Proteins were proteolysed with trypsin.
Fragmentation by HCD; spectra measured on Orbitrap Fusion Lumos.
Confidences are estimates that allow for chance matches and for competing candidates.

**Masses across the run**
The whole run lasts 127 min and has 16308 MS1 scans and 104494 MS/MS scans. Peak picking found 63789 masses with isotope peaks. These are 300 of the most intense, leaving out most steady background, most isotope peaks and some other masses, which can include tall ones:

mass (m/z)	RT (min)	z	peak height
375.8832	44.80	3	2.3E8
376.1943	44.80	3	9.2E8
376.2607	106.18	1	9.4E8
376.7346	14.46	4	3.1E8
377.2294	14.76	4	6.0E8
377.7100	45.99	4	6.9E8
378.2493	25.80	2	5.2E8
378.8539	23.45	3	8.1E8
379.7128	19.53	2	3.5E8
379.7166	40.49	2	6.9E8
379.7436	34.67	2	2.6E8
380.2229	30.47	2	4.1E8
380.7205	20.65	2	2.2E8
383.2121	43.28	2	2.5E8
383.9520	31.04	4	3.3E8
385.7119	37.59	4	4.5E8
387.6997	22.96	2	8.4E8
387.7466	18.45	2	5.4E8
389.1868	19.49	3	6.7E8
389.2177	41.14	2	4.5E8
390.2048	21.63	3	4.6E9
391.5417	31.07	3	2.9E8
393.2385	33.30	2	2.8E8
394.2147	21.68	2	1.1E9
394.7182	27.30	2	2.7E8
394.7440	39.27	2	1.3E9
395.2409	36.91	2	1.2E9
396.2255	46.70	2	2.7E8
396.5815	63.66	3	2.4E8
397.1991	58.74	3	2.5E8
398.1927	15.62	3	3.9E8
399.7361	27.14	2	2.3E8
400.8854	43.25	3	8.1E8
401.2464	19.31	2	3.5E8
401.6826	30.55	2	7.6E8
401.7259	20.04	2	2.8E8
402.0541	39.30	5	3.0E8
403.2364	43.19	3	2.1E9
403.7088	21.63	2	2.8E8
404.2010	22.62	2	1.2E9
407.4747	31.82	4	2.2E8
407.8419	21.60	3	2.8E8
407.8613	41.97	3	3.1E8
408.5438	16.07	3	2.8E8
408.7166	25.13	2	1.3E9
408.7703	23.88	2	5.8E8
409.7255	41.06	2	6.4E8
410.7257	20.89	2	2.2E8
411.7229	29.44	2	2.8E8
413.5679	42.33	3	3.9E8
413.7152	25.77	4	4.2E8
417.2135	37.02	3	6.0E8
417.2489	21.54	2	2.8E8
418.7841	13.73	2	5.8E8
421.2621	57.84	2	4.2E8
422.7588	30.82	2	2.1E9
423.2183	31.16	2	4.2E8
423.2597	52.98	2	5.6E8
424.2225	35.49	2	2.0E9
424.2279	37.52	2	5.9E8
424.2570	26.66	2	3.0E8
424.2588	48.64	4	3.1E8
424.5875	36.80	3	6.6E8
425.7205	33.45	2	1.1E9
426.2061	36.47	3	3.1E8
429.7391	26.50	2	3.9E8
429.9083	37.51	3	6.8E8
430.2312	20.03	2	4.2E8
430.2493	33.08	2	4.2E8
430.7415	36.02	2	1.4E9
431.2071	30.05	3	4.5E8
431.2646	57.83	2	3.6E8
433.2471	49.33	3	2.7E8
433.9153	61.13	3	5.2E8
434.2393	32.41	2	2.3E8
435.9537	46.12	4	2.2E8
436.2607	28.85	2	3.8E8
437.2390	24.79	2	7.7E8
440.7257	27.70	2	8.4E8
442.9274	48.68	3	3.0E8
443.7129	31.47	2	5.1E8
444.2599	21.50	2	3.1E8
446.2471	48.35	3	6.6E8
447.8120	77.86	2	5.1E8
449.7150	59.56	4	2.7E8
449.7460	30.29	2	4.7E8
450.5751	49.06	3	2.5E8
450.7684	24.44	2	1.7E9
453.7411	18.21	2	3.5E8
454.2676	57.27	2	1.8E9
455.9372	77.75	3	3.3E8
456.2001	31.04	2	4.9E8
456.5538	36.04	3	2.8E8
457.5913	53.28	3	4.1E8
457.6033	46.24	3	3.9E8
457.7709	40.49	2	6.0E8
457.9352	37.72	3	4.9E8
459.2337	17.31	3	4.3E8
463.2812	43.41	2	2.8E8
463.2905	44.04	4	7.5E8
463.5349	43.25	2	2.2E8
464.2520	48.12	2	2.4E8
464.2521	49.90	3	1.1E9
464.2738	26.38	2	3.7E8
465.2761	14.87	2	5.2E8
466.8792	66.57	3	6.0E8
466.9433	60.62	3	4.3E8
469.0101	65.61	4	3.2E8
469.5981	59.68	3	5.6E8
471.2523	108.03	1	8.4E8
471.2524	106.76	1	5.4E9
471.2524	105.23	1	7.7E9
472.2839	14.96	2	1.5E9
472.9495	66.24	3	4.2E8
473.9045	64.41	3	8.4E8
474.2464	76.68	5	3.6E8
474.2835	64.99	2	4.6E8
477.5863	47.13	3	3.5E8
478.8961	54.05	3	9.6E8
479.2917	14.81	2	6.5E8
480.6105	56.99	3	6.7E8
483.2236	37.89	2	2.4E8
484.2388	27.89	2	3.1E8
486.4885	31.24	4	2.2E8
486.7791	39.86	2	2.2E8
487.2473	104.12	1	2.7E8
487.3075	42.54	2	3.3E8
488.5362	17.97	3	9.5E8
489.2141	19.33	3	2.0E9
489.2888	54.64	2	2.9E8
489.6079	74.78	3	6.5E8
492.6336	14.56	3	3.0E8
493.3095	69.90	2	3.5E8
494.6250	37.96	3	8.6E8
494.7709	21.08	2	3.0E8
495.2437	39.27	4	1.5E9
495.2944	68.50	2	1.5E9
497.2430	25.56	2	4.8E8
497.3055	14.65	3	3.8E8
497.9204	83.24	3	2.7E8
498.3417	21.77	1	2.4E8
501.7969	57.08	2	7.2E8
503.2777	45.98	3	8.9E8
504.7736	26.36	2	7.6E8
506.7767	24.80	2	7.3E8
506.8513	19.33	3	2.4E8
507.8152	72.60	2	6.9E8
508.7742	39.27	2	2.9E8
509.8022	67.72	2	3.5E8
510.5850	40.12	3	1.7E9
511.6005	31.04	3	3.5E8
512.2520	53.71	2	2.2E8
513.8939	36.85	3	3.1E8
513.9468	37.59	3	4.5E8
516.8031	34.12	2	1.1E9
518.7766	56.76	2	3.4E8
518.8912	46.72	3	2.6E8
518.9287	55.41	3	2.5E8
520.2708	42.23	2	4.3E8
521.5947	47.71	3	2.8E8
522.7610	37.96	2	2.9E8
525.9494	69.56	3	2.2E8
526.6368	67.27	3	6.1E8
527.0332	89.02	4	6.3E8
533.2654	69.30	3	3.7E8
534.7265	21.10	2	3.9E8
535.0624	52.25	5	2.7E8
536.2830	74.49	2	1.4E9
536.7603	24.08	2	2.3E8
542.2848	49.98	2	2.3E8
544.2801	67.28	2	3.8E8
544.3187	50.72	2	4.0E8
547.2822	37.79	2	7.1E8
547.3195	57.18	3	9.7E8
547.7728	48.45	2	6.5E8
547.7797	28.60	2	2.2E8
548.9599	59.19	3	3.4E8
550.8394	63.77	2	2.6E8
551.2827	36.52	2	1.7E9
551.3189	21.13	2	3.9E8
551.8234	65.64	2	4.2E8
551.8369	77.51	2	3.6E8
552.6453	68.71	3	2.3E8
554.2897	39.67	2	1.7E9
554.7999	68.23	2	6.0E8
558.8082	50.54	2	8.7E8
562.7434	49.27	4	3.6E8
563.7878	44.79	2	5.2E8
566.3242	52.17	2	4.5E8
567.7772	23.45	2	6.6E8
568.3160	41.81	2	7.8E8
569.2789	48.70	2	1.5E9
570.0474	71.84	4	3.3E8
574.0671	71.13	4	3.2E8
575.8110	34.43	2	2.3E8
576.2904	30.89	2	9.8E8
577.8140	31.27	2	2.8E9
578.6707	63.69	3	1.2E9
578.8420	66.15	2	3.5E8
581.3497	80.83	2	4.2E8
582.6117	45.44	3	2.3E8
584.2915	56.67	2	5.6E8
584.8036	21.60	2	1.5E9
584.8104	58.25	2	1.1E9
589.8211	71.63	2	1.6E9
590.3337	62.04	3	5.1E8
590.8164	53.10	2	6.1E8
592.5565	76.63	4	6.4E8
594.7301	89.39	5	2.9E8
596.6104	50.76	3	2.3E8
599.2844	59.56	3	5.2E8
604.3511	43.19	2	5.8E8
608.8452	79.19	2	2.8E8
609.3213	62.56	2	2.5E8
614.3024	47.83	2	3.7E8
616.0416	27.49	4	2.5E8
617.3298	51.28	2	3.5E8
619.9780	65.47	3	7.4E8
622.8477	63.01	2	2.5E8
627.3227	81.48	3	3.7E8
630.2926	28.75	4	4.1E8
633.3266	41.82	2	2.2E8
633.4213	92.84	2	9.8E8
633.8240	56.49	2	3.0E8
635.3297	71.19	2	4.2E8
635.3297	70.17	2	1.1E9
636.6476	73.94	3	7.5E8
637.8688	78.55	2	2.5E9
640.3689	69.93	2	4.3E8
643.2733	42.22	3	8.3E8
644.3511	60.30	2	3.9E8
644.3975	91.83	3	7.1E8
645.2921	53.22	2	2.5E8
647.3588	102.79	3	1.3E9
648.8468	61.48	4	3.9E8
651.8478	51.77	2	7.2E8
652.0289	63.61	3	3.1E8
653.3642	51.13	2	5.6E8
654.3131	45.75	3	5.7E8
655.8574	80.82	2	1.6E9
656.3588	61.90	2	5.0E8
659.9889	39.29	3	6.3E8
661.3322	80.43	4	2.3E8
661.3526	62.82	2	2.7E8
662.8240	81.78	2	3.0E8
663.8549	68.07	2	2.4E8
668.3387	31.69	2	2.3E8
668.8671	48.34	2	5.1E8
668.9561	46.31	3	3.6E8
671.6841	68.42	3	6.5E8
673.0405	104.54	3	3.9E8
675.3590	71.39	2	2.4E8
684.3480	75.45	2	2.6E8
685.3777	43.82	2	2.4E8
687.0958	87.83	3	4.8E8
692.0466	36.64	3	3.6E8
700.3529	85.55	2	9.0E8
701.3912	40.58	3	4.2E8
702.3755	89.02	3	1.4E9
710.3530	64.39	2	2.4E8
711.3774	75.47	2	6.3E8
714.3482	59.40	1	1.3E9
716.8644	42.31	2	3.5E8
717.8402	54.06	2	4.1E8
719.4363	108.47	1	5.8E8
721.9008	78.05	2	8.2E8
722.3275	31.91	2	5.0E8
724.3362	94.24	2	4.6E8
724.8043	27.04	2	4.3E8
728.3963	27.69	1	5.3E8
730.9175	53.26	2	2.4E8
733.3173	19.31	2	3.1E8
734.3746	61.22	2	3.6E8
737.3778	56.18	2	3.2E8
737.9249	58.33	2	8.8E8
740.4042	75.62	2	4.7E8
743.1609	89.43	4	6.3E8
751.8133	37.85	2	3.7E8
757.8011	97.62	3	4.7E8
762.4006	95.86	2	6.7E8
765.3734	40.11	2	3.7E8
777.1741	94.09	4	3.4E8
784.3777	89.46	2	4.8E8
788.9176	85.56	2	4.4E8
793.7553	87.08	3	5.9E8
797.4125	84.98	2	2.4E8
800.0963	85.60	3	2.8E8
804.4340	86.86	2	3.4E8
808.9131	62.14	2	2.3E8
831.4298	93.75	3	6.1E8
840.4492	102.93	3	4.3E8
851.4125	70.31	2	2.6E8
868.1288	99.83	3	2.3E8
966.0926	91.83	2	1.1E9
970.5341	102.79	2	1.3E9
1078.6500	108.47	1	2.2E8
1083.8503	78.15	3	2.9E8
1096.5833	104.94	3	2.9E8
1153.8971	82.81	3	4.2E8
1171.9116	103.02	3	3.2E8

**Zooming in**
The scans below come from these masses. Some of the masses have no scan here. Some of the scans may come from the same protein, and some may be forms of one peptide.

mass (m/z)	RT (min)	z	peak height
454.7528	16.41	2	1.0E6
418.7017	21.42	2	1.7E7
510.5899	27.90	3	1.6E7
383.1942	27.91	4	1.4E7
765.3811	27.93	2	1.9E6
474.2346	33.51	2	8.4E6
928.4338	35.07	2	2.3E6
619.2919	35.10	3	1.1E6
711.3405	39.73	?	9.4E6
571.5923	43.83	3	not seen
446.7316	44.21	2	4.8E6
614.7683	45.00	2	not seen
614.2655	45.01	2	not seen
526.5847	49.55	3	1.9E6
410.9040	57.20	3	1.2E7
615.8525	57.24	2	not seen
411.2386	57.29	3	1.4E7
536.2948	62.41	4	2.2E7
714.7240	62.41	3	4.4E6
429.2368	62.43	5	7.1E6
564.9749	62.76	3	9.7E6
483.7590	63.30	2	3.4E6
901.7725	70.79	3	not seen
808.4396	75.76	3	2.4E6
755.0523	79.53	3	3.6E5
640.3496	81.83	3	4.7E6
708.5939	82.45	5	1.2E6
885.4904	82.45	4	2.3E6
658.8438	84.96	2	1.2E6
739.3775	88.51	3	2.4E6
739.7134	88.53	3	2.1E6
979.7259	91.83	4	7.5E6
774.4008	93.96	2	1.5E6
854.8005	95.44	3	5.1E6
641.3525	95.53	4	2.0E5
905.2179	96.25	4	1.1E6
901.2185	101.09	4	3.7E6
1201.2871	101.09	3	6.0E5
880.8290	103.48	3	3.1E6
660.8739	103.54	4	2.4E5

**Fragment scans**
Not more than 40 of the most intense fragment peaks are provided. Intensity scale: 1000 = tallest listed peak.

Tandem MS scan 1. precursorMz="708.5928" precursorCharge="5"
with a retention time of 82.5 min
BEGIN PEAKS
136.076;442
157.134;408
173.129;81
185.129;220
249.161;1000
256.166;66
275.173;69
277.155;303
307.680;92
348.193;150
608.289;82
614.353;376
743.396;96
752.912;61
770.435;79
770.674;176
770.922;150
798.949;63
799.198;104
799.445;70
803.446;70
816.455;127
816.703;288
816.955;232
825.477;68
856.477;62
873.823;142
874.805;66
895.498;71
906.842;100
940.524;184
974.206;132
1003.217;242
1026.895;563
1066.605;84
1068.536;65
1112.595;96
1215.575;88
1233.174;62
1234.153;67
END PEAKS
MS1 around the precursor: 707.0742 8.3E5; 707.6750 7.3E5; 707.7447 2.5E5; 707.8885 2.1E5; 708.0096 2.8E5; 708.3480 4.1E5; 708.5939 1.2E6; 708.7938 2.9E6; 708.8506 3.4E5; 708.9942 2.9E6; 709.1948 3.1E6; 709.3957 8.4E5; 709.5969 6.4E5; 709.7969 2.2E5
Assignment: YIAIASTTVETKEPEKEIRPALELLEPIEQK (90%)
Marked peaks: y2 at 275.173; y5 at 614.353; y5++ at 307.680; y6 at 743.396; y7 at 856.477; y18++ at 1066.605; y22+++ at 873.823; y23+++ at 906.842; y24+++ at 940.524; y25+++ at 974.206; y26+++ at 1003.217; y27+++ at 1026.895; b2 at 277.155; b3 at 348.193; a2 at 249.161; internal-IA-CO at 157.134; internal-IA at 185.129; internal-AIA at 256.166; imm(Y) at 136.076

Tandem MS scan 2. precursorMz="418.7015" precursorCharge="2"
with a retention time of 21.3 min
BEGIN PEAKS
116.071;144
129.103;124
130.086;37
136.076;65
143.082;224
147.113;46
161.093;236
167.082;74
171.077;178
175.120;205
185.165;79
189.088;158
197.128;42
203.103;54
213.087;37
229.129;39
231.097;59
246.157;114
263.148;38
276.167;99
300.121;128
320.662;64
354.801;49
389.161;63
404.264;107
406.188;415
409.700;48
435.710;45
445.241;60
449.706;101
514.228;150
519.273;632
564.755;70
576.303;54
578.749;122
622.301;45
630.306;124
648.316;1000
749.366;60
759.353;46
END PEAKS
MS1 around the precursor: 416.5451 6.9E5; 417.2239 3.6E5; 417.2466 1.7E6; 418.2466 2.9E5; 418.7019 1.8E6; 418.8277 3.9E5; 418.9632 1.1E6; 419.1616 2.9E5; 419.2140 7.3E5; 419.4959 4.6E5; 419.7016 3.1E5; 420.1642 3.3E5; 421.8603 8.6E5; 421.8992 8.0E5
Assignment: STELC[Carbamidomethyl]AR (99%)
Marked peaks: y1 at 175.120; y2 at 246.157; y3 at 406.188; y4 at 519.273; y5 at 648.316; y6 at 749.366; b2 at 189.088; y2-NH3 at 229.129; y3-NH3 at 389.161; y5-H2O at 630.306; b2-H2O at 171.077; b3-H2O at 300.121; a2 at 161.093; p-H2O++ at 409.700; internal-TE-CO at 203.103; internal-TE-H2O at 213.087; internal-TE at 231.097

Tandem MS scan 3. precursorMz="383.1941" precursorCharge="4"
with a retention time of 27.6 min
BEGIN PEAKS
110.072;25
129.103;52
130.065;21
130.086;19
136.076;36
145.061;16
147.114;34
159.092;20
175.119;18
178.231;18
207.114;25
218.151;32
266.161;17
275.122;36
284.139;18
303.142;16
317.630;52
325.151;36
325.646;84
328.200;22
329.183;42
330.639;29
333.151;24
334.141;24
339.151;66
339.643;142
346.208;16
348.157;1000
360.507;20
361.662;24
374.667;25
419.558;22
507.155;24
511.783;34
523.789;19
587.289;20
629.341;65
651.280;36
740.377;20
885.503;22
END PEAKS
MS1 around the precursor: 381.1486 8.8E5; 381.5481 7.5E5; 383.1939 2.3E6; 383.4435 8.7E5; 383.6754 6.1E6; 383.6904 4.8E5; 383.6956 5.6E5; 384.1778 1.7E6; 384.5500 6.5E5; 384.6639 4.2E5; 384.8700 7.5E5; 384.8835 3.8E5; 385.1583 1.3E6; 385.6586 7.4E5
Assignment: DGTAYHKQPWQAK (99%)
Marked peaks: y1 at 147.114; y2 at 218.151; y3 at 346.208; y5 at 629.341; y7 at 885.503; y8++ at 511.783; y10+++ at 419.558; y1-H2O at 129.103; y1-NH3 at 130.086; y3-H2O at 328.200; y3-NH3 at 329.183; y6-NH3 at 740.377; a2 at 145.061; imm(H) at 110.072; imm(Y) at 136.076; imm(W) at 159.092

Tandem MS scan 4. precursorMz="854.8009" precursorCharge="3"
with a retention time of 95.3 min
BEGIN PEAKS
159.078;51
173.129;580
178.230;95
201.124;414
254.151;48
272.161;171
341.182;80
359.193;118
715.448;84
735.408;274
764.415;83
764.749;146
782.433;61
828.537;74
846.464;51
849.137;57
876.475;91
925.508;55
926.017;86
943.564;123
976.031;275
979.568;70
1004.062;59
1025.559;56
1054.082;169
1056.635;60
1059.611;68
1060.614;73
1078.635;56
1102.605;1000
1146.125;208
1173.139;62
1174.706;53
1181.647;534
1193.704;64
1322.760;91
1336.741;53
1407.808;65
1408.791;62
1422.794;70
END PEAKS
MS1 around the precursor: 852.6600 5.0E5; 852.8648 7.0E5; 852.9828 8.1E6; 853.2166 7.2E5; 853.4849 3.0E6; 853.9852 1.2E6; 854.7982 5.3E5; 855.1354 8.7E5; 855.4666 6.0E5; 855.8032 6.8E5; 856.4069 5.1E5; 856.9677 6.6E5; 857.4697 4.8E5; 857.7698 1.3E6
Assignment: TVASPGVTVEEAVEHIDIGGVTLLR (99%)
Marked peaks: y7 at 715.448; y8 at 828.537; y9 at 943.564; y10 at 1056.635; y11 at 1193.704; y12 at 1322.760; y17++ at 925.508; y18++ at 976.031; y19++ at 1025.559; y20++ at 1054.082; y21++ at 1102.605; y22++ at 1146.125; y22+++ at 764.415; y23++ at 1181.647; b2 at 201.124; b3 at 272.161; b4 at 359.193; y23-NH3++ at 1173.139; b3-H2O at 254.151; b4-H2O at 341.182; a2 at 173.129; p-NH3+++ at 849.137; internal-AS at 159.078; y22+++ 13C at 764.749; y17++ 13C at 926.017

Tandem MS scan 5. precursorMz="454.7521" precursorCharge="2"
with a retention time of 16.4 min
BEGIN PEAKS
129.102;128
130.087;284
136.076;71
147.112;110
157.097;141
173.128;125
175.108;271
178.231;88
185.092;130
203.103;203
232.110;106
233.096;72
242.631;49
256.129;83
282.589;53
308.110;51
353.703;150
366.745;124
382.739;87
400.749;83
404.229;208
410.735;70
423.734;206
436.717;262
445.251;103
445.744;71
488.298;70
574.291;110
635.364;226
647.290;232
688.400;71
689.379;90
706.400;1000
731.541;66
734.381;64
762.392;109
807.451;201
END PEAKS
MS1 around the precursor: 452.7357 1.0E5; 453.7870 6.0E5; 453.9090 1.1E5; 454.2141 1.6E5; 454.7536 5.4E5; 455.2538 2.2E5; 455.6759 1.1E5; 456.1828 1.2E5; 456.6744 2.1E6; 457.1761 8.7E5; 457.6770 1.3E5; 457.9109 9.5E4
Assignment: TTAFRGQK (99%)
Marked peaks: y1 at 147.112; y4 at 488.298; y5 at 635.364; y6 at 706.400; y6++ at 353.703; y7 at 807.451; y7++ at 404.229; b2 at 203.103; b7 at 762.392; y1-H2O at 129.102; y1-NH3 at 130.087; y6-NH3 at 689.379; b2-H2O at 185.092; b3-H2O at 256.129; a2 at 175.108; p-H2O++ at 445.744

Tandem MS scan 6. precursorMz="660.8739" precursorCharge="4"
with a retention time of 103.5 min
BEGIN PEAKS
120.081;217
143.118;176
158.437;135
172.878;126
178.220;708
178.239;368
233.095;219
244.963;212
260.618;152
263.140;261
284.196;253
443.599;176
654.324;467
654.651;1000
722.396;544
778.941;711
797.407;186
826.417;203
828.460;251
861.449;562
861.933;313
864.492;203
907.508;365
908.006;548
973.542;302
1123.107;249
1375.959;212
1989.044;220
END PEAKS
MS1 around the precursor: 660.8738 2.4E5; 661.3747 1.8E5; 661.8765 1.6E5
Assignment: GLLIGEIMSAVLSQEGIDSLTRLPK (60%)
Marked peaks: y13++ at 722.396; y14++ at 778.941; y15++ at 828.460; y17++ at 907.508; b3 at 284.196; a2 at 143.118; y17++ 13C at 908.006

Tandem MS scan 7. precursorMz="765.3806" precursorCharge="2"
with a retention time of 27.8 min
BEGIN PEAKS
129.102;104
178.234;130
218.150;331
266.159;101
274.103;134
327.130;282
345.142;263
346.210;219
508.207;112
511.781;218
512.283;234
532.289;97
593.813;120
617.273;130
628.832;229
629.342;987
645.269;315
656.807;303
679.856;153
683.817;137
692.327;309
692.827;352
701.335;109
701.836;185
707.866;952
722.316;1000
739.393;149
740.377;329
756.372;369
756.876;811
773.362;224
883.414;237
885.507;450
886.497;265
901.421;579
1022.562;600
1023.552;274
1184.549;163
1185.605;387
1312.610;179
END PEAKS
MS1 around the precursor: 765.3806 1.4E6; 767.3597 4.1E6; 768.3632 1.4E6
Same neutral mass as scan 3, in a different charge state and at about the same time. Shared peaks include that scan's y2, y3, y5, y7 and y8++.
Assignment: DGTAYHKQPWQAK (99%)
Marked peaks: y2 at 218.150; y3 at 346.210; y4 at 532.289; y5 at 629.342; y7 at 885.507; y8 at 1022.562; y8++ at 511.781; y9 at 1185.605; y10++ at 628.832; y12++ at 707.866; b3 at 274.103; b4 at 345.142; b5 at 508.207; b6 at 645.269; b7 at 773.362; b8 at 901.421; b10 at 1184.549; b11 at 1312.610; b11++ at 656.807; b12++ at 692.327; y1-H2O at 129.102; y6-NH3 at 740.377; b4-H2O at 327.130; b8-H2O at 883.414; b12-NH3++ at 683.817; a6 at 617.273; p-H2O++ at 756.372; p-NH3++ at 756.876; internal-HK at 266.159; y8++ 13C at 512.283; b12++ 13C at 692.827

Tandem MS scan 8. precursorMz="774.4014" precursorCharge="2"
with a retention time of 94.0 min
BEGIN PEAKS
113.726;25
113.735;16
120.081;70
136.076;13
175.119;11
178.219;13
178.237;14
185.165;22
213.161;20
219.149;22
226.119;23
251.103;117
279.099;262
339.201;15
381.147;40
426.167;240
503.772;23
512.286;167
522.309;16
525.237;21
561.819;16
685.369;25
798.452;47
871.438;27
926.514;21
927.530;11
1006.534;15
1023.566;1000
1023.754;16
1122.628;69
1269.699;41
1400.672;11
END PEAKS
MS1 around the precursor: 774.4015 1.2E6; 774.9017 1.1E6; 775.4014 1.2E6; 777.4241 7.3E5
Assignment: DYFVPQLYSFLR (99%)
Marked peaks: y1 at 175.119; y4 at 522.309; y5 at 685.369; y6 at 798.452; y7 at 926.514; y8 at 1023.566; y8++ at 512.286; y9 at 1122.628; y9++ at 561.819; y10 at 1269.699; b2 at 279.099; b3 at 426.167; b4 at 525.237; y8-NH3 at 1006.534; y8-NH3++ at 503.772; a2 at 251.103; internal-PQ at 226.119; internal-PQL at 339.201; imm(F) at 120.081; imm(Y) at 136.076

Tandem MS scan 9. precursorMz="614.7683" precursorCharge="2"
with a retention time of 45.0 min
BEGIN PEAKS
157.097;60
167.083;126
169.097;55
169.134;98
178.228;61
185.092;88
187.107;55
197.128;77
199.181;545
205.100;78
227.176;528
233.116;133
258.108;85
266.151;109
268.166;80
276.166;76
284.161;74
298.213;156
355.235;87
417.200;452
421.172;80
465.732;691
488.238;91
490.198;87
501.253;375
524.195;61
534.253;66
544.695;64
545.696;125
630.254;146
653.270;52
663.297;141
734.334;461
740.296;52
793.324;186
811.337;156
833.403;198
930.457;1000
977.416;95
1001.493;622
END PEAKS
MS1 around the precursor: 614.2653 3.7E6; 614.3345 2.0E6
Assignment: TMQEYSAPSVD at M+1 (99%)
Marked peaks: y2 at 233.116; y4 at 417.200; y5 at 488.238; b4 at 490.198; b5 at 653.270; b6 at 740.296; b7 at 811.337; b7-H2O at 793.324; b9-H2O at 977.416; a2 at 205.100

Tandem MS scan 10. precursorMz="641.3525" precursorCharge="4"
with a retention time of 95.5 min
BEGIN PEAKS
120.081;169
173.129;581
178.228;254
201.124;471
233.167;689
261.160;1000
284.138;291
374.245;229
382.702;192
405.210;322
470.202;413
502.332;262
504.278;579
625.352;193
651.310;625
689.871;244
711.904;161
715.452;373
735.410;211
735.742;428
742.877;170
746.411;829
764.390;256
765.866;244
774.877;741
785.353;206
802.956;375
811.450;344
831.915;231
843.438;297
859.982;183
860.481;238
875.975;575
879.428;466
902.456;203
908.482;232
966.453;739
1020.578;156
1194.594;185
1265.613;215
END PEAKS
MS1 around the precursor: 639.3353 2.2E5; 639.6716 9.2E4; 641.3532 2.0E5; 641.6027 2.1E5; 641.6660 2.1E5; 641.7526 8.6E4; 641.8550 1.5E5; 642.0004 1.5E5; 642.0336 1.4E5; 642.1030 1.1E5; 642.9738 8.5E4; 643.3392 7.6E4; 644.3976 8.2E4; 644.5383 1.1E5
Assignment: TVASPGVTVEEAVEHIDIGGVTLLR (90%)
Marked peaks: y4 at 502.332; y7 at 715.452; y15++ at 811.450; y16++ at 875.975; y21+++ at 735.410; b2 at 201.124; a2 at 173.129; y21+++ 13C at 735.742

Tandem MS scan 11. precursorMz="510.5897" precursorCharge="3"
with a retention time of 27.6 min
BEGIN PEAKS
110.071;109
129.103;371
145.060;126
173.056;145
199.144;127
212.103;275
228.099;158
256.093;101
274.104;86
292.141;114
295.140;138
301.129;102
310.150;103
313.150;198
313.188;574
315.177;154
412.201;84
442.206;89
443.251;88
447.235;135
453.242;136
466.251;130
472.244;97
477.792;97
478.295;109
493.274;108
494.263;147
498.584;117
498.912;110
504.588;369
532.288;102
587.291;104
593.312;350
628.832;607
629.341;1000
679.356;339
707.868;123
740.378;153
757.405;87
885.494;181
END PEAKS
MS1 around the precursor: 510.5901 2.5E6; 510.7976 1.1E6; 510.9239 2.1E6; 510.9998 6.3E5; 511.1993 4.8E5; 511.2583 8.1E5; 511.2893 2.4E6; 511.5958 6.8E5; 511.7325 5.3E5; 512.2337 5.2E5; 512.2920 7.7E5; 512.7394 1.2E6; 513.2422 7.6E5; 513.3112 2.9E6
Same neutral mass as scan 7, at another charge and at about the same time. Shared peaks include that scan's b3, y4, y5, y7, y10++ and y12++.
Assignment: DGTAYHKQPWQAK (99%)
Marked peaks: y4 at 532.288; y5 at 629.341; y5++ at 315.177; y6 at 757.405; y7 at 885.494; y7++ at 443.251; y9++ at 593.312; y10++ at 628.832; y11++ at 679.356; y11+++ at 453.242; y12++ at 707.868; y12+++ at 472.244; b2 at 173.056; b3 at 274.104; y1-H2O at 129.103; y6-NH3 at 740.378; b3-H2O at 256.093; b8-H2O++ at 442.206; a2 at 145.060; p-H2O+++ at 504.588; internal-YH at 301.129; internal-QPW at 412.201; imm(H) at 110.071

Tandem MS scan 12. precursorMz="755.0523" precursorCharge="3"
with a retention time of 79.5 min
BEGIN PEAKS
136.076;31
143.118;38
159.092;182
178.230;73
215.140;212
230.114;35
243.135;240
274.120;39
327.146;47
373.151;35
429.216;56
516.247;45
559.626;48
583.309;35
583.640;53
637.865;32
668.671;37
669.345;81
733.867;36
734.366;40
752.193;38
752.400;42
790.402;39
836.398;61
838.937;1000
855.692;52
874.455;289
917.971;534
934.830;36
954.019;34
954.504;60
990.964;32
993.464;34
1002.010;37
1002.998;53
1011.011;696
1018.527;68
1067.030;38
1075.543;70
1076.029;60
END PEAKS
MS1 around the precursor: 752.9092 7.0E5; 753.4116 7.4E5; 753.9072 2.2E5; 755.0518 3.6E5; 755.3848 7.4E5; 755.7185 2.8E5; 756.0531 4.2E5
Assignment: LEWSAPLESGGREDLTYALR (90%)
Marked peaks: y12++ at 669.345; y13++ at 733.867; y14++ at 790.402; y15++ at 838.937; y16++ at 874.455; y17++ at 917.971; y18++ at 1011.011; b2 at 243.135; b3 at 429.216; b4 at 516.247; y18-H2O++ at 1002.010; a2 at 215.140; internal-WS at 274.120; imm(Y) at 136.076; imm(W) at 159.092; y13++ 13C at 734.366

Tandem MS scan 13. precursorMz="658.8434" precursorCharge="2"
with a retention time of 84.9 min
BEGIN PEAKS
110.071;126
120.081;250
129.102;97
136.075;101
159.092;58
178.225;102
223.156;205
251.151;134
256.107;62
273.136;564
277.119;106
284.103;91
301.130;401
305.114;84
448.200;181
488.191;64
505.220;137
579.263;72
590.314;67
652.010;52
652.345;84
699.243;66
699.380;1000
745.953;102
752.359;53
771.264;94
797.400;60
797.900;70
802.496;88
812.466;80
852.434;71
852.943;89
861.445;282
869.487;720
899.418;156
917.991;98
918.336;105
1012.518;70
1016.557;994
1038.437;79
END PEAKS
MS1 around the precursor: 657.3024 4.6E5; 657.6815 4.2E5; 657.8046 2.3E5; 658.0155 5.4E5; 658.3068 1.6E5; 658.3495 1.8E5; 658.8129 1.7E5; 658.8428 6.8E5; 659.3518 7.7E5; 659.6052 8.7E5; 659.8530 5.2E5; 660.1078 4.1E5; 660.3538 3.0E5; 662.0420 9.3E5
Assignment: NWFGLPGRLDAA (90%)
Marked peaks: y7 at 699.380; y8 at 812.466; y9 at 869.487; y10 at 1016.557; b2 at 301.130; b3 at 448.200; b4 at 505.220; b2-NH3 at 284.103; b4-NH3 at 488.191; a2 at 273.136; imm(F) at 120.081; imm(W) at 159.092

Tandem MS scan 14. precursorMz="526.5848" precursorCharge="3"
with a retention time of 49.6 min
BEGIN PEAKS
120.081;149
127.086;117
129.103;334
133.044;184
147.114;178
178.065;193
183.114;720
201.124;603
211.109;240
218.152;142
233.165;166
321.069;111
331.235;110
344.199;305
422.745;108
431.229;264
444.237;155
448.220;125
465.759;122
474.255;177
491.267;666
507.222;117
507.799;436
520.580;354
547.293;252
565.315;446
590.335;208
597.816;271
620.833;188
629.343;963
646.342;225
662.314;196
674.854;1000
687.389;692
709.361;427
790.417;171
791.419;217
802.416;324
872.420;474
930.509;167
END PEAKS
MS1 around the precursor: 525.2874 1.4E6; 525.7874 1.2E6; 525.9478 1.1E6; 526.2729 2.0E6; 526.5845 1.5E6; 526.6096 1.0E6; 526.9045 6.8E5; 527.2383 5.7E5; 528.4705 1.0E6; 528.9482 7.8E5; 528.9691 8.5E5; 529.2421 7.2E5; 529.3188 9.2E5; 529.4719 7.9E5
Assignment: C[Carbamidomethyl]C[Carbamidomethyl]QDGLTRLPMAR (99%)
Marked peaks: y4 at 474.255; y7++ at 422.745; y9++ at 507.799; y10++ at 565.315; y11++ at 629.343; y12++ at 709.361; b2 at 321.069; y11-NH3++ at 620.833; a1 at 133.044; p-H2O+++ at 520.580
Another precursor seems to contribute: EVGPTYKDPVC[Carbamidomethyl]LAK (3+), giving y1 at 147.114; y2 at 218.152; y3 at 331.235; y4 at 491.267; y5 at 590.335; y6 at 687.389; y7 at 802.416; y8 at 930.509

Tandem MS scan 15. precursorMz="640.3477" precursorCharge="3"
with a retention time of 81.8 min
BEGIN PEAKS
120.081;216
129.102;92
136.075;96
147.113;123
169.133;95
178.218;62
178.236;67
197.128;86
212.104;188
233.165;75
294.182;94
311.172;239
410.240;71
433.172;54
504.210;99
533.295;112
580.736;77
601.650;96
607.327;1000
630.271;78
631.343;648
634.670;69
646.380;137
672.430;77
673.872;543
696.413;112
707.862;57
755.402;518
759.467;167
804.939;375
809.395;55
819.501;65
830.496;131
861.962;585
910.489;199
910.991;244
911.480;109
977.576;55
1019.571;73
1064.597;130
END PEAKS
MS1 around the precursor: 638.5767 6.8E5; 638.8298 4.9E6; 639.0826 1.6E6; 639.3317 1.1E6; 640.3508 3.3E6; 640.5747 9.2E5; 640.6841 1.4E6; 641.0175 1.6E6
Assignment: VPNVYPSDRLEIELFK (90%)
Marked peaks: y1 at 147.113; y2 at 294.182; y11++ at 673.872; y12++ at 755.402; y13++ at 804.939; y14++ at 861.962; y15++ at 910.489; y15+++ at 607.327; b2 at 197.128; b3 at 311.172; b4 at 410.240; y1-H2O at 129.102; a2 at 169.133; p-NH3+++ at 634.670; internal-PN at 212.104; imm(F) at 120.081; imm(Y) at 136.075; y15++ 13C at 910.991

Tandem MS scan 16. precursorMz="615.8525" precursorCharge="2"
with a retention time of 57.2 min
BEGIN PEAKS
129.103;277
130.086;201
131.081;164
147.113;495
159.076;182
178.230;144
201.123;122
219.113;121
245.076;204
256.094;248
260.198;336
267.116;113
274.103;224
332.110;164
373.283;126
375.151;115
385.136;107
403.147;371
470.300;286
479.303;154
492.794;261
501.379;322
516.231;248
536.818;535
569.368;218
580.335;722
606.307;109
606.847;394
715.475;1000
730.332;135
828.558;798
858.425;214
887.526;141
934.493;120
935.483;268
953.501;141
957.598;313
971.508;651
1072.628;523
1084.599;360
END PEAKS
Assignment: ASDELVDKIIK (99%)
Marked peaks: y1 at 147.113; y2 at 260.198; y3 at 373.283; y4 at 501.379; y6 at 715.475; y7 at 828.558; y8 at 957.598; y8++ at 479.303; y9 at 1072.628; y9++ at 536.818; y10++ at 580.335; b2 at 159.076; b3 at 274.103; b4 at 403.147; b5 at 516.231; b7 at 730.332; b8 at 858.425; b9 at 971.508; b10 at 1084.599; y1-H2O at 129.103; y1-NH3 at 130.086; y8-H2O++ at 470.300; b3-H2O at 256.094; b4-H2O at 385.136; b9-H2O at 953.501; a2 at 131.081; a4 at 375.151; p-H2O++ at 606.847; internal-DE at 245.076; internal-SDE at 332.110

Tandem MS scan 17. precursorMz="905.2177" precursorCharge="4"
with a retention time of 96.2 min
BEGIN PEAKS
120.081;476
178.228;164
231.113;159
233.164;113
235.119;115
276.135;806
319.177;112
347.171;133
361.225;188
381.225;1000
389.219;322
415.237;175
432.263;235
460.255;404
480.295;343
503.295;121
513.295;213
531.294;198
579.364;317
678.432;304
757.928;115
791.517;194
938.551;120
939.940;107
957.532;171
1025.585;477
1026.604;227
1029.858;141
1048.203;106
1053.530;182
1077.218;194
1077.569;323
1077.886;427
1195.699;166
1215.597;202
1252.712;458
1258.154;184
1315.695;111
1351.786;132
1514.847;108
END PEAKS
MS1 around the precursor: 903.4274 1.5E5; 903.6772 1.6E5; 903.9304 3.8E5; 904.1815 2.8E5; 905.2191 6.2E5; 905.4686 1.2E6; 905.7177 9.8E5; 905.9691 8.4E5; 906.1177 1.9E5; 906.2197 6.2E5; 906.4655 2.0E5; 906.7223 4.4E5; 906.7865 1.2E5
Assignment: GAFLAASDQELDC[Carbamidomethyl]DVLRLEYVGGISM[Oxidation]LVVVPHK (99%)
Marked peaks: y3 at 381.225; y4 at 480.295; y5 at 579.364; y6 at 678.432; y7 at 791.517; y8 at 938.551; y9 at 1025.585; y9++ at 513.295; y11 at 1195.699; y12 at 1252.712; y13 at 1351.786; y14 at 1514.847; y14++ at 757.928; y22++ at 1258.154; y27+++ at 1029.858; y28+++ at 1053.530; y29+++ at 1077.218; b3 at 276.135; b4 at 389.219; b5 at 460.255; b6 at 531.294; a4 at 361.225; a5 at 432.263; internal-PH at 235.119; imm(F) at 120.081

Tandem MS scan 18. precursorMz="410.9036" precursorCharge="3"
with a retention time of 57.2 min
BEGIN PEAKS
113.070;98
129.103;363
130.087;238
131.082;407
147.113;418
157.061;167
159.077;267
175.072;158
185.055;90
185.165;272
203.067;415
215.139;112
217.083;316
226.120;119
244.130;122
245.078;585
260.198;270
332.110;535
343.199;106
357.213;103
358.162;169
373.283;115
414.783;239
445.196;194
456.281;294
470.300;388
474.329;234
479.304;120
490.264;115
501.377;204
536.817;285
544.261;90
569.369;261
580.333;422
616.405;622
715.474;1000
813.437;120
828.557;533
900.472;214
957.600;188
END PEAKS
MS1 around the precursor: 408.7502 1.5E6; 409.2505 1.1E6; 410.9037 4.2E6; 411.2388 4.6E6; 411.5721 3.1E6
The same neutral mass as scan 16, at another charge and at about the same time. Recurring here: scan 16's y3, y4, y6, y7, y8, y8++, y9++ and y10++.
Assignment: ASDELVDKIIK (99%)
Marked peaks: y1 at 147.113; y2 at 260.198; y3 at 373.283; y4 at 501.377; y5 at 616.405; y6 at 715.474; y7 at 828.557; y7++ at 414.783; y8 at 957.600; y8++ at 479.304; y9++ at 536.817; y10++ at 580.333; b2 at 159.077; y1-H2O at 129.103; y1-NH3 at 130.087; y8-H2O++ at 470.300; a2 at 131.082; internal-SD-CO at 175.072; internal-SD-H2O at 185.055; internal-SD at 203.067; internal-DE-CO at 217.083; internal-DK at 244.130; internal-DE at 245.078; internal-SDE at 332.110; internal-VDK at 343.199; internal-DKI at 357.213; internal-DEL at 358.162; internal-SDEL at 445.196; internal-LVDK at 456.281

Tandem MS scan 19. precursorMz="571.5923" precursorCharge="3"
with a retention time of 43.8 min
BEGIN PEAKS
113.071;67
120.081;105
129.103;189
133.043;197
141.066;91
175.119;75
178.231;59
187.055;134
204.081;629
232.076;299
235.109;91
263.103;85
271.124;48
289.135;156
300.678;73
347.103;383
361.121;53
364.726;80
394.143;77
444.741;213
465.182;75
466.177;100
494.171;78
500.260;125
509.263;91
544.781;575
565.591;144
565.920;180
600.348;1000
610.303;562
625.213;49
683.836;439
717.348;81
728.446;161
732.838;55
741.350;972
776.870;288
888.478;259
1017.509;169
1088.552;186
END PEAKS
Assignment: C[Carbamidomethyl]ADFMAEC[Carbamidomethyl]KPQVTR (99%)
Marked peaks: y1 at 175.119; y5 at 600.348; y5++ at 300.678; y6 at 728.446; y6++ at 364.726; y7 at 888.478; y7++ at 444.741; y8 at 1017.509; y8++ at 509.263; y9 at 1088.552; y9++ at 544.781; y10++ at 610.303; y11++ at 683.836; y12++ at 741.350; y13++ at 776.870; b2 at 232.076; b3 at 347.103; b4 at 494.171; b5 at 625.213; y8-H2O++ at 500.260; y12-NH3++ at 732.838; a1 at 133.043; a2 at 204.081; a4 at 466.177; p-H2O+++ at 565.591; p-NH3+++ at 565.920; internal-DF-CO at 235.109; internal-DF at 263.103; internal-C[Carbamidomethyl]K at 289.135; internal-AEC[Carbamidomethyl] at 361.121; internal-DFM at 394.143; internal-ADFM at 465.182; imm(F) at 120.081

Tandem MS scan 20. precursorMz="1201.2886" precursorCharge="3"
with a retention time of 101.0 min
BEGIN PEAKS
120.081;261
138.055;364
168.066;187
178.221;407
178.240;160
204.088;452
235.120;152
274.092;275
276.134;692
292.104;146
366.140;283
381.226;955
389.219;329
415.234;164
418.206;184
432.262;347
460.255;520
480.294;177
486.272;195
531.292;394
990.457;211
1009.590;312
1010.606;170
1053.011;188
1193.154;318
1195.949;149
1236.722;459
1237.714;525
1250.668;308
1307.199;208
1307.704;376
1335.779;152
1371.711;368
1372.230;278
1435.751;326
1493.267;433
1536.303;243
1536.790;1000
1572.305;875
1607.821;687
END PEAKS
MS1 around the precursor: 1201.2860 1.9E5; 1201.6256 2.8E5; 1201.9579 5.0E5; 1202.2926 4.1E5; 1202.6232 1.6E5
Relative to scan 17, this peptide measures about 16.00 Da lighter. Shared peaks include that scan's b3, b4, b5, b6, y3 and y4. Moved by the same mass: that scan's y9 to 1009.590, y12 to 1236.722, y13 to 1335.779.
Assignment: GAFLAASDQELDC[Carbamidomethyl]DVLRLEYVGGISMLVVVPHK (90%)
Marked peaks: y3 at 381.226; y4 at 480.294; y9 at 1009.590; y12 at 1236.722; y13 at 1335.779; b3 at 276.134; b4 at 389.219; b5 at 460.255; b6 at 531.292; b10 at 990.457; a5 at 432.262; imm(F) at 120.081

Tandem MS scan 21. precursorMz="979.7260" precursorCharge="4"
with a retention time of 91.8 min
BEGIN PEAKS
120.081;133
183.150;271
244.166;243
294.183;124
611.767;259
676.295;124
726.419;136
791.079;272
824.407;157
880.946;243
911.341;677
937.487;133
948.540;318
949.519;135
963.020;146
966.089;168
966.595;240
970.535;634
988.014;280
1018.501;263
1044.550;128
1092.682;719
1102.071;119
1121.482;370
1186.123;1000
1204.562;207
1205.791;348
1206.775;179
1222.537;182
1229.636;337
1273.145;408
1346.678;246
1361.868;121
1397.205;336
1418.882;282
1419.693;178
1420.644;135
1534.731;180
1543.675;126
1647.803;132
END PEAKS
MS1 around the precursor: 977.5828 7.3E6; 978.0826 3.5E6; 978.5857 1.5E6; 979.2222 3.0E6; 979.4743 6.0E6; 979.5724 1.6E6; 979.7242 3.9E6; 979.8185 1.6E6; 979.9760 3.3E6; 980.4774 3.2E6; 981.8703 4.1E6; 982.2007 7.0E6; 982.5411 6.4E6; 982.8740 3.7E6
Assignment: KC[Carbamidomethyl]PDYSC[Carbamidomethyl]PITFSSPADITILLDGSASVGSHNFDITK at M+2 (90%)
Marked peaks: y9 at 1018.501; y14 at 1419.693; y15 at 1534.731; y16 at 1647.803; y16++ at 824.407; y17++ at 880.946; y18++ at 937.487; y19++ at 988.014; y20++ at 1044.550; y21++ at 1102.071; y23++ at 1186.123; y23+++ at 791.079; y24++ at 1229.636; y25++ at 1273.145; y26++ at 1346.678; y27++ at 1397.205; b7 at 911.341; b9 at 1121.482; b10 at 1222.537; b10++ at 611.767; b13 at 1543.675; b11-H2O++ at 676.295; imm(F) at 120.081

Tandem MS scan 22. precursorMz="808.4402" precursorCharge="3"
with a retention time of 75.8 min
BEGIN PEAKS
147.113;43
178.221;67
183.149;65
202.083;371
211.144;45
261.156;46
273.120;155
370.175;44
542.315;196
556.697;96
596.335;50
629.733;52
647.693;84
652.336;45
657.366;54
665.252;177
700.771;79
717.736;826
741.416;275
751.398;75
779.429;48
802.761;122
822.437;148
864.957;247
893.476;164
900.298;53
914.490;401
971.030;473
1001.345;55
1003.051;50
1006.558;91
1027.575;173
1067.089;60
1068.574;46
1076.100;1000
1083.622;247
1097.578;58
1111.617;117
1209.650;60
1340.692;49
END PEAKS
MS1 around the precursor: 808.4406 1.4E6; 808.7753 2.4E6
Assignment: SNAPILVDGKDVMPEVNRVLEK (90%)
Marked peaks: y1 at 147.113; y9 at 1083.622; y9++ at 542.315; y11++ at 657.366; y15++ at 864.957; y16++ at 914.490; y17++ at 971.030; y18++ at 1027.575; y19++ at 1076.100; y19+++ at 717.736; y20++ at 1111.617; y20+++ at 741.416; y21+++ at 779.429; b2 at 202.083; b3 at 273.120; b4 at 370.175; b6 at 596.335; b12 at 1209.650; b13 at 1340.692; y19-H2O++ at 1067.089; p-NH3+++ at 802.761; internal-PI-CO at 183.149; internal-PI at 211.144

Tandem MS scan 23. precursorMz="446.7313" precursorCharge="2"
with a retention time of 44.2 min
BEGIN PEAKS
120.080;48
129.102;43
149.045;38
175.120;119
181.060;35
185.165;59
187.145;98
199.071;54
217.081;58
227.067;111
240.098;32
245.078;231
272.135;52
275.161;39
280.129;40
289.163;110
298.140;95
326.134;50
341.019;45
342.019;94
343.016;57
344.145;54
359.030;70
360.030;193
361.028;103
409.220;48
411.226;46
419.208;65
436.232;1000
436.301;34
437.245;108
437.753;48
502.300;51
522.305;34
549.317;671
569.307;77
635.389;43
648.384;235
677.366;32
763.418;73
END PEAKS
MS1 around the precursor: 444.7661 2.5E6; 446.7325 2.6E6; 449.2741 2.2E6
Assignment: EDVIFNR (99%)
Marked peaks: y1 at 175.120; y2 at 289.163; y3 at 436.232; y4 at 549.317; y4++ at 275.161; y5 at 648.384; y6 at 763.418; b2 at 245.078; b3 at 344.145; y2-NH3 at 272.135; y3-NH3 at 419.208; b2-H2O at 227.067; b3-H2O at 326.134; a2 at 217.081; imm(F) at 120.080

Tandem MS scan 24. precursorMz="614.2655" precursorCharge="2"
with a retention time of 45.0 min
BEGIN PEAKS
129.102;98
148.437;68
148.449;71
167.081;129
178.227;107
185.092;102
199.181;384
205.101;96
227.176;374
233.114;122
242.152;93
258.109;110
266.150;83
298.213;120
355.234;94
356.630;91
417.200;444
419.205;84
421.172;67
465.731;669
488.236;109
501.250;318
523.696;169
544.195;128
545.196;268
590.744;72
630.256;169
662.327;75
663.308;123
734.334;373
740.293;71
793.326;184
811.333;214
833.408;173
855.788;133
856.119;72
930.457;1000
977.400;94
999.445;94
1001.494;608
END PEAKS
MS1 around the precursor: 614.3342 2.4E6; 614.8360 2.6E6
Assignment: TMQEYSAPSVD (90%)
Marked peaks: y2 at 233.114; y4 at 417.200; y5 at 488.236; b6 at 740.293; b7 at 811.333; b7-H2O at 793.326; b9-H2O at 977.400; a2 at 205.101
Another precursor seems to contribute: LIAPVAEEETR (2+), giving b2 at 227.176; b3 at 298.213; y6 at 734.334; y7 at 833.408; y8 at 930.457; y9 at 1001.494

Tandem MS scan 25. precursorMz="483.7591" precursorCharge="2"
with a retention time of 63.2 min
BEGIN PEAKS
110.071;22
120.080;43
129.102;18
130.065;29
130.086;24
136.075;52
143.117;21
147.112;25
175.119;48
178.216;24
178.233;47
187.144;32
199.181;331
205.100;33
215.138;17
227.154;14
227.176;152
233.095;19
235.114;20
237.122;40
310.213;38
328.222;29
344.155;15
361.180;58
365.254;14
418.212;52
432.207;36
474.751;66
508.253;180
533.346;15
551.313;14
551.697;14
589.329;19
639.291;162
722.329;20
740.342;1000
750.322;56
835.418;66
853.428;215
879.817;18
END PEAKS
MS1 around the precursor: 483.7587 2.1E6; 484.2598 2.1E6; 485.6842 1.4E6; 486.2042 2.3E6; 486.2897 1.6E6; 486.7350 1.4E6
Assignment: ILTMFGER (99%)
Marked peaks: y1 at 175.119; y3 at 361.180; y4 at 508.253; y5 at 639.291; y6 at 740.342; y7 at 853.428; b2 at 227.176; b3 at 328.222; y3-NH3 at 344.155; y6-H2O at 722.329; y7-H2O at 835.418; y7-H2O++ at 418.212; b3-H2O at 310.213; a2 at 199.181; p-H2O++ at 474.751; internal-LT-CO at 187.144; internal-TM-CO at 205.100; internal-LT at 215.138; internal-TM at 233.095; imm(F) at 120.080

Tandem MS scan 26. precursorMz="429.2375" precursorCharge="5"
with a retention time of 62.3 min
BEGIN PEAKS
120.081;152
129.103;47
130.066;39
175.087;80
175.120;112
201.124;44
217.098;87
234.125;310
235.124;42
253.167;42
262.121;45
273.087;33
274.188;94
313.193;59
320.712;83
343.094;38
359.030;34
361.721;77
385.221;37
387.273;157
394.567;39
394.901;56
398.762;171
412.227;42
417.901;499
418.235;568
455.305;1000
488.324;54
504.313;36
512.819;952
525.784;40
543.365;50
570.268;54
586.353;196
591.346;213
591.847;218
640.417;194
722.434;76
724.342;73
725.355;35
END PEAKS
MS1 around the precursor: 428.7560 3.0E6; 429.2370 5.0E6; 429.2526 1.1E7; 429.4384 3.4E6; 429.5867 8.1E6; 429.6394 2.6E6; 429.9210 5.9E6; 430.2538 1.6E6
Assignment: LKEVLHADSGPC[Carbamidomethyl]LPHLLSR (90%)
Marked peaks: y1 at 175.120; y4 at 488.324; y5++ at 313.193; y6 at 722.434; y6++ at 361.721; b10++ at 525.784

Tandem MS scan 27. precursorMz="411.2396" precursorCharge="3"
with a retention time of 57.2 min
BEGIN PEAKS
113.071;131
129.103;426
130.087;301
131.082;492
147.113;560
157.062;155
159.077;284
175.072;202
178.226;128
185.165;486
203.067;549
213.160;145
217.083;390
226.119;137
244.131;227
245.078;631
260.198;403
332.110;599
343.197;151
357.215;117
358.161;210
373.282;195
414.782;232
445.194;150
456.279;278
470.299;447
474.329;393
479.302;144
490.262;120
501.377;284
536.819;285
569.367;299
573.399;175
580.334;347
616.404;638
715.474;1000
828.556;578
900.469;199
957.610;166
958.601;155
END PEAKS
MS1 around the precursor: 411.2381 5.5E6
Assignment: ASDELVDKIIK at M+1 (99%)
Marked peaks: y1 at 147.113; y2 at 260.198; y3 at 373.282; y4 at 501.377; y5 at 616.404; y6 at 715.474; y7 at 828.556; y7++ at 414.782; y8++ at 479.302; y9++ at 536.819; y10++ at 580.334; b2 at 159.077; y1-H2O at 129.103; y1-NH3 at 130.087; y8-H2O++ at 470.299; a2 at 131.082; internal-SD-CO at 175.072; internal-LV-CO at 185.165; internal-SD at 203.067; internal-LV at 213.160; internal-DE-CO at 217.083; internal-DK at 244.131; internal-DE at 245.078; internal-SDE at 332.110; internal-VDK at 343.197; internal-DKI at 357.215; internal-DEL at 358.161; internal-SDEL at 445.194; internal-LVDK at 456.279

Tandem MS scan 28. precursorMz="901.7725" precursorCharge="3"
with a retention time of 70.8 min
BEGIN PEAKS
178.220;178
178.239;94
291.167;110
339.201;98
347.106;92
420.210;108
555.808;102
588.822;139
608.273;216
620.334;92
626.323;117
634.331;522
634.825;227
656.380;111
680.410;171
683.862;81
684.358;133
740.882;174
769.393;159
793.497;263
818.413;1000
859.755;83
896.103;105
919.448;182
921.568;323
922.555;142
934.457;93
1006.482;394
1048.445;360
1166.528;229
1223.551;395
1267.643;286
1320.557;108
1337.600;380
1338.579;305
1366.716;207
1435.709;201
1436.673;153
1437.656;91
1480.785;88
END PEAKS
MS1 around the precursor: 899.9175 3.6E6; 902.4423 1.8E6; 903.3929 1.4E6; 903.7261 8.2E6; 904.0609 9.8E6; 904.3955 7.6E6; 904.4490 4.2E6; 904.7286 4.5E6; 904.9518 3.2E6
Assignment: PALRLELQGC[Carbamidomethyl]EVNGC[Carbamidomethyl]STPLGMESGK (99%)
Marked peaks: y3 at 291.167; y4 at 420.210; y6 at 608.273; y8 at 818.413; y9 at 919.448; y10 at 1006.482; y11 at 1166.528; y12 at 1223.551; y13 at 1337.600; y14 at 1436.673; b6 at 680.410; b7 at 793.497; b8 at 921.568; b11 at 1267.643; b11++ at 634.331; b12 at 1366.716; b12++ at 683.862; b13 at 1480.785; b13++ at 740.882; b14++ at 769.393; y13-NH3 at 1320.557; b17-H2O++ at 934.457; p-NH3+++ at 896.103; internal-GC[Carbamidomethyl]E at 347.106; b12++ 13C at 684.358

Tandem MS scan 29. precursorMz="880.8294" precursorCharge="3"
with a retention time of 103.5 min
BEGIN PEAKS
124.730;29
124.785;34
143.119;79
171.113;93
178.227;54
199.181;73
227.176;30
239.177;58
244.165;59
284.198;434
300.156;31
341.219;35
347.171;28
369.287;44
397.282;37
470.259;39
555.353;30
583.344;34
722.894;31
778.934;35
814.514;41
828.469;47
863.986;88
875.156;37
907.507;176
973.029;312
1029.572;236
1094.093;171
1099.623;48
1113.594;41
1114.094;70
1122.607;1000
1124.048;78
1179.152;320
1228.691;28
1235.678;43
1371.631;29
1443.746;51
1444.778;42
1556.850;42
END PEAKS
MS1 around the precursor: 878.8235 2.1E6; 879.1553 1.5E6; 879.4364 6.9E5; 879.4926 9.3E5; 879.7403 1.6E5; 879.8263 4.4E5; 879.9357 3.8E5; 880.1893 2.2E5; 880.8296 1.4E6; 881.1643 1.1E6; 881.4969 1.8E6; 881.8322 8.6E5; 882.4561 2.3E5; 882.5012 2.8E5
Assignment: GLLIGEIMSAVLSQEGIDSLTRLPK (99%)
Marked peaks: y2 at 244.165; y7 at 814.514; y11 at 1228.691; y14 at 1556.850; y14++ at 778.934; y15++ at 828.469; y16++ at 863.986; y17++ at 907.507; y18++ at 973.029; y19++ at 1029.572; y20++ at 1094.093; y21++ at 1122.607; y22++ at 1179.152; y23++ at 1235.678; b2 at 171.113; b3 at 284.198; b4 at 397.282; b6 at 583.344; y21-H2O++ at 1113.594; y21-NH3++ at 1114.094; a2 at 143.119; a4 at 369.287; a6 at 555.353; p-NH3+++ at 875.156; internal-LL-CO at 199.181; internal-LL at 227.176; internal-IGE at 300.156

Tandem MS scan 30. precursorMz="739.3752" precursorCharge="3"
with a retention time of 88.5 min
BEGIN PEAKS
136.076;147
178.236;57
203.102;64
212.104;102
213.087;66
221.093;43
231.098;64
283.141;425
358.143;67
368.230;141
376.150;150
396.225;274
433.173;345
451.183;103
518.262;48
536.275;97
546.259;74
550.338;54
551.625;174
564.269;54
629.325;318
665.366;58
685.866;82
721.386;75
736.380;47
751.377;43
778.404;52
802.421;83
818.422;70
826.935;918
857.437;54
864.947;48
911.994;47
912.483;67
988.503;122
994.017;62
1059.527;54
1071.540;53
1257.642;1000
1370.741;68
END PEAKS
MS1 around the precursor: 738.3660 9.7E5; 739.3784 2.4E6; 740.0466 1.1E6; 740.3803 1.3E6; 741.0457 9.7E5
Assignment: ETYGLPNALPTAWHDLVYR (99%)
Marked peaks: y4 at 550.338; y5 at 665.366; y6 at 802.421; y7 at 988.503; y10 at 1257.642; y10++ at 629.325; y11 at 1370.741; y11++ at 685.866; y12++ at 721.386; y13++ at 778.404; y14++ at 826.935; y16++ at 911.994; b2 at 231.098; b4 at 451.183; b5 at 564.269; y14-NH3++ at 818.422; b2-H2O at 213.087; b3-H2O at 376.150; b4-H2O at 433.173; b5-H2O at 546.259; a2 at 203.102; a5 at 536.275; internal-PN at 212.104; internal-YG at 221.093; internal-PNA at 283.141; internal-LPNA at 396.225; imm(Y) at 136.076

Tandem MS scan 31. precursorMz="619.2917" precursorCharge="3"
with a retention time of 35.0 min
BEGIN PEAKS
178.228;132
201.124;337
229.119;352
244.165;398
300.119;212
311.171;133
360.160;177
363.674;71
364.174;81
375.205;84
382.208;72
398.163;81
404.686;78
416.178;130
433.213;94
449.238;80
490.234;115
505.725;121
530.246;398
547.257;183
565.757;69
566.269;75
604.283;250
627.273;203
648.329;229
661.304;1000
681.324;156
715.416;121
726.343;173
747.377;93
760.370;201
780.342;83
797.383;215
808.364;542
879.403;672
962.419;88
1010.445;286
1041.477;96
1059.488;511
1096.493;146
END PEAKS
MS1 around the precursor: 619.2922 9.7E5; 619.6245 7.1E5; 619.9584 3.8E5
Assignment: TDGAAPNVAPSDVGGGGGSNR (99%)
Marked peaks: y4 at 433.213; y5 at 490.234; y6 at 547.257; y7 at 604.283; y8 at 661.304; y9 at 760.370; y11 at 962.419; y12 at 1059.488; y12++ at 530.246; y13++ at 565.757; b5 at 416.178; b7 at 627.273; b8 at 726.343; b9 at 797.383; b12 at 1096.493; y12-H2O at 1041.477; b5-H2O at 398.163; b9-NH3 at 780.342; internal-PSD at 300.119; internal-PNV at 311.171; internal-APNV at 382.208

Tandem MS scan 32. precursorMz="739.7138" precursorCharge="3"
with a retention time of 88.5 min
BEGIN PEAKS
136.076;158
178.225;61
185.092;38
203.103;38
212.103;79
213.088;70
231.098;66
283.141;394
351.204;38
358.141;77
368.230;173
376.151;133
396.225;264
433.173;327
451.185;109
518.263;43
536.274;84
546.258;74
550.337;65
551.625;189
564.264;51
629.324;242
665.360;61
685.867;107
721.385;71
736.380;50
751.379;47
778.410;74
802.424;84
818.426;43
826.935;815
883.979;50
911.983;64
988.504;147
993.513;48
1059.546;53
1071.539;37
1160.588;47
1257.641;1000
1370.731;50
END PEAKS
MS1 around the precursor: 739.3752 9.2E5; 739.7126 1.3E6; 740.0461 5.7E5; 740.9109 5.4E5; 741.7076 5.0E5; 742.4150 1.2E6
Assignment: ETYGLPNALPTAWHDLVYR at M+1 (99%)
Marked peaks: y4 at 550.337; y5 at 665.360; y6 at 802.424; y7 at 988.504; y8 at 1059.546; y9 at 1160.588; y10 at 1257.641; y10++ at 629.324; y11 at 1370.731; y11++ at 685.867; y12++ at 721.385; y13++ at 778.410; y14++ at 826.935; y16++ at 911.983; y17++ at 993.513; b2 at 231.098; b4 at 451.185; b5 at 564.264; y14-NH3++ at 818.426; b2-H2O at 213.088; b3-H2O at 376.151; b4-H2O at 433.173; b5-H2O at 546.258; a2 at 203.103; a5 at 536.274; internal-PN at 212.103; internal-PNA at 283.141; internal-LPNA at 396.225; imm(Y) at 136.076

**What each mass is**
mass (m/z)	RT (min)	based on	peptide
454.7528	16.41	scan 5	TTAFRGQK
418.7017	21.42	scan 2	STELC[Carbamidomethyl]AR
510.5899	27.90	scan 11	DGTAYHKQPWQAK
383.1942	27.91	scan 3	DGTAYHKQPWQAK
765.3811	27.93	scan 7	DGTAYHKQPWQAK
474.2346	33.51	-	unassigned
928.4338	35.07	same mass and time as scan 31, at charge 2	TDGAAPNVAPSDVGGGGGSNR
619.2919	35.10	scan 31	TDGAAPNVAPSDVGGGGGSNR
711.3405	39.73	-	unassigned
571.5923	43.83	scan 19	C[Carbamidomethyl]ADFMAEC[Carbamidomethyl]KPQVTR
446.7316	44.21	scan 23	EDVIFNR
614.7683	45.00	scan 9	TMQEYSAPSVD at M+1
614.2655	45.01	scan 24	TMQEYSAPSVD
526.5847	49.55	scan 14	C[Carbamidomethyl]C[Carbamidomethyl]QDGLTRLPMAR
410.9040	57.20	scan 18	ASDELVDKIIK
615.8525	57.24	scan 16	ASDELVDKIIK
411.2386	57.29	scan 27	ASDELVDKIIK at M+1
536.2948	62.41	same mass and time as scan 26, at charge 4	LKEVLHADSGPC[Carbamidomethyl]LPHLLSR
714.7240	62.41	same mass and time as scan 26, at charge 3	LKEVLHADSGPC[Carbamidomethyl]LPHLLSR
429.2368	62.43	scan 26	LKEVLHADSGPC[Carbamidomethyl]LPHLLSR
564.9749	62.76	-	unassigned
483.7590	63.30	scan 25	ILTMFGER
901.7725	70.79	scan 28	PALRLELQGC[Carbamidomethyl]EVNGC[Carbamidomethyl]STPLGMESGK
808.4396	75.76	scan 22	SNAPILVDGKDVMPEVNRVLEK
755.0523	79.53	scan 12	LEWSAPLESGGREDLTYALR
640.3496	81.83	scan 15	VPNVYPSDRLEIELFK
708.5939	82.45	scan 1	YIAIASTTVETKEPEKEIRPALELLEPIEQK
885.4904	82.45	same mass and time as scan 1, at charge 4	YIAIASTTVETKEPEKEIRPALELLEPIEQK
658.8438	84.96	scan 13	NWFGLPGRLDAA
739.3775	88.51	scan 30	ETYGLPNALPTAWHDLVYR
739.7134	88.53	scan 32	ETYGLPNALPTAWHDLVYR at M+1
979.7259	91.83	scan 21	KC[Carbamidomethyl]PDYSC[Carbamidomethyl]PITFSSPADITILLDGSASVGSHNFDITK at M+2
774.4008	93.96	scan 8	DYFVPQLYSFLR
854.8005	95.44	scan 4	TVASPGVTVEEAVEHIDIGGVTLLR
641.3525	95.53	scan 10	TVASPGVTVEEAVEHIDIGGVTLLR
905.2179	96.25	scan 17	GAFLAASDQELDC[Carbamidomethyl]DVLRLEYVGGISM[Oxidation]LVVVPHK
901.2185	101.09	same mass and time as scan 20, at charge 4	GAFLAASDQELDC[Carbamidomethyl]DVLRLEYVGGISMLVVVPHK
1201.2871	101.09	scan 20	GAFLAASDQELDC[Carbamidomethyl]DVLRLEYVGGISMLVVVPHK
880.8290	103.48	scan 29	GLLIGEIMSAVLSQEGIDSLTRLPK
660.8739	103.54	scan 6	GLLIGEIMSAVLSQEGIDSLTRLPK (uncertain)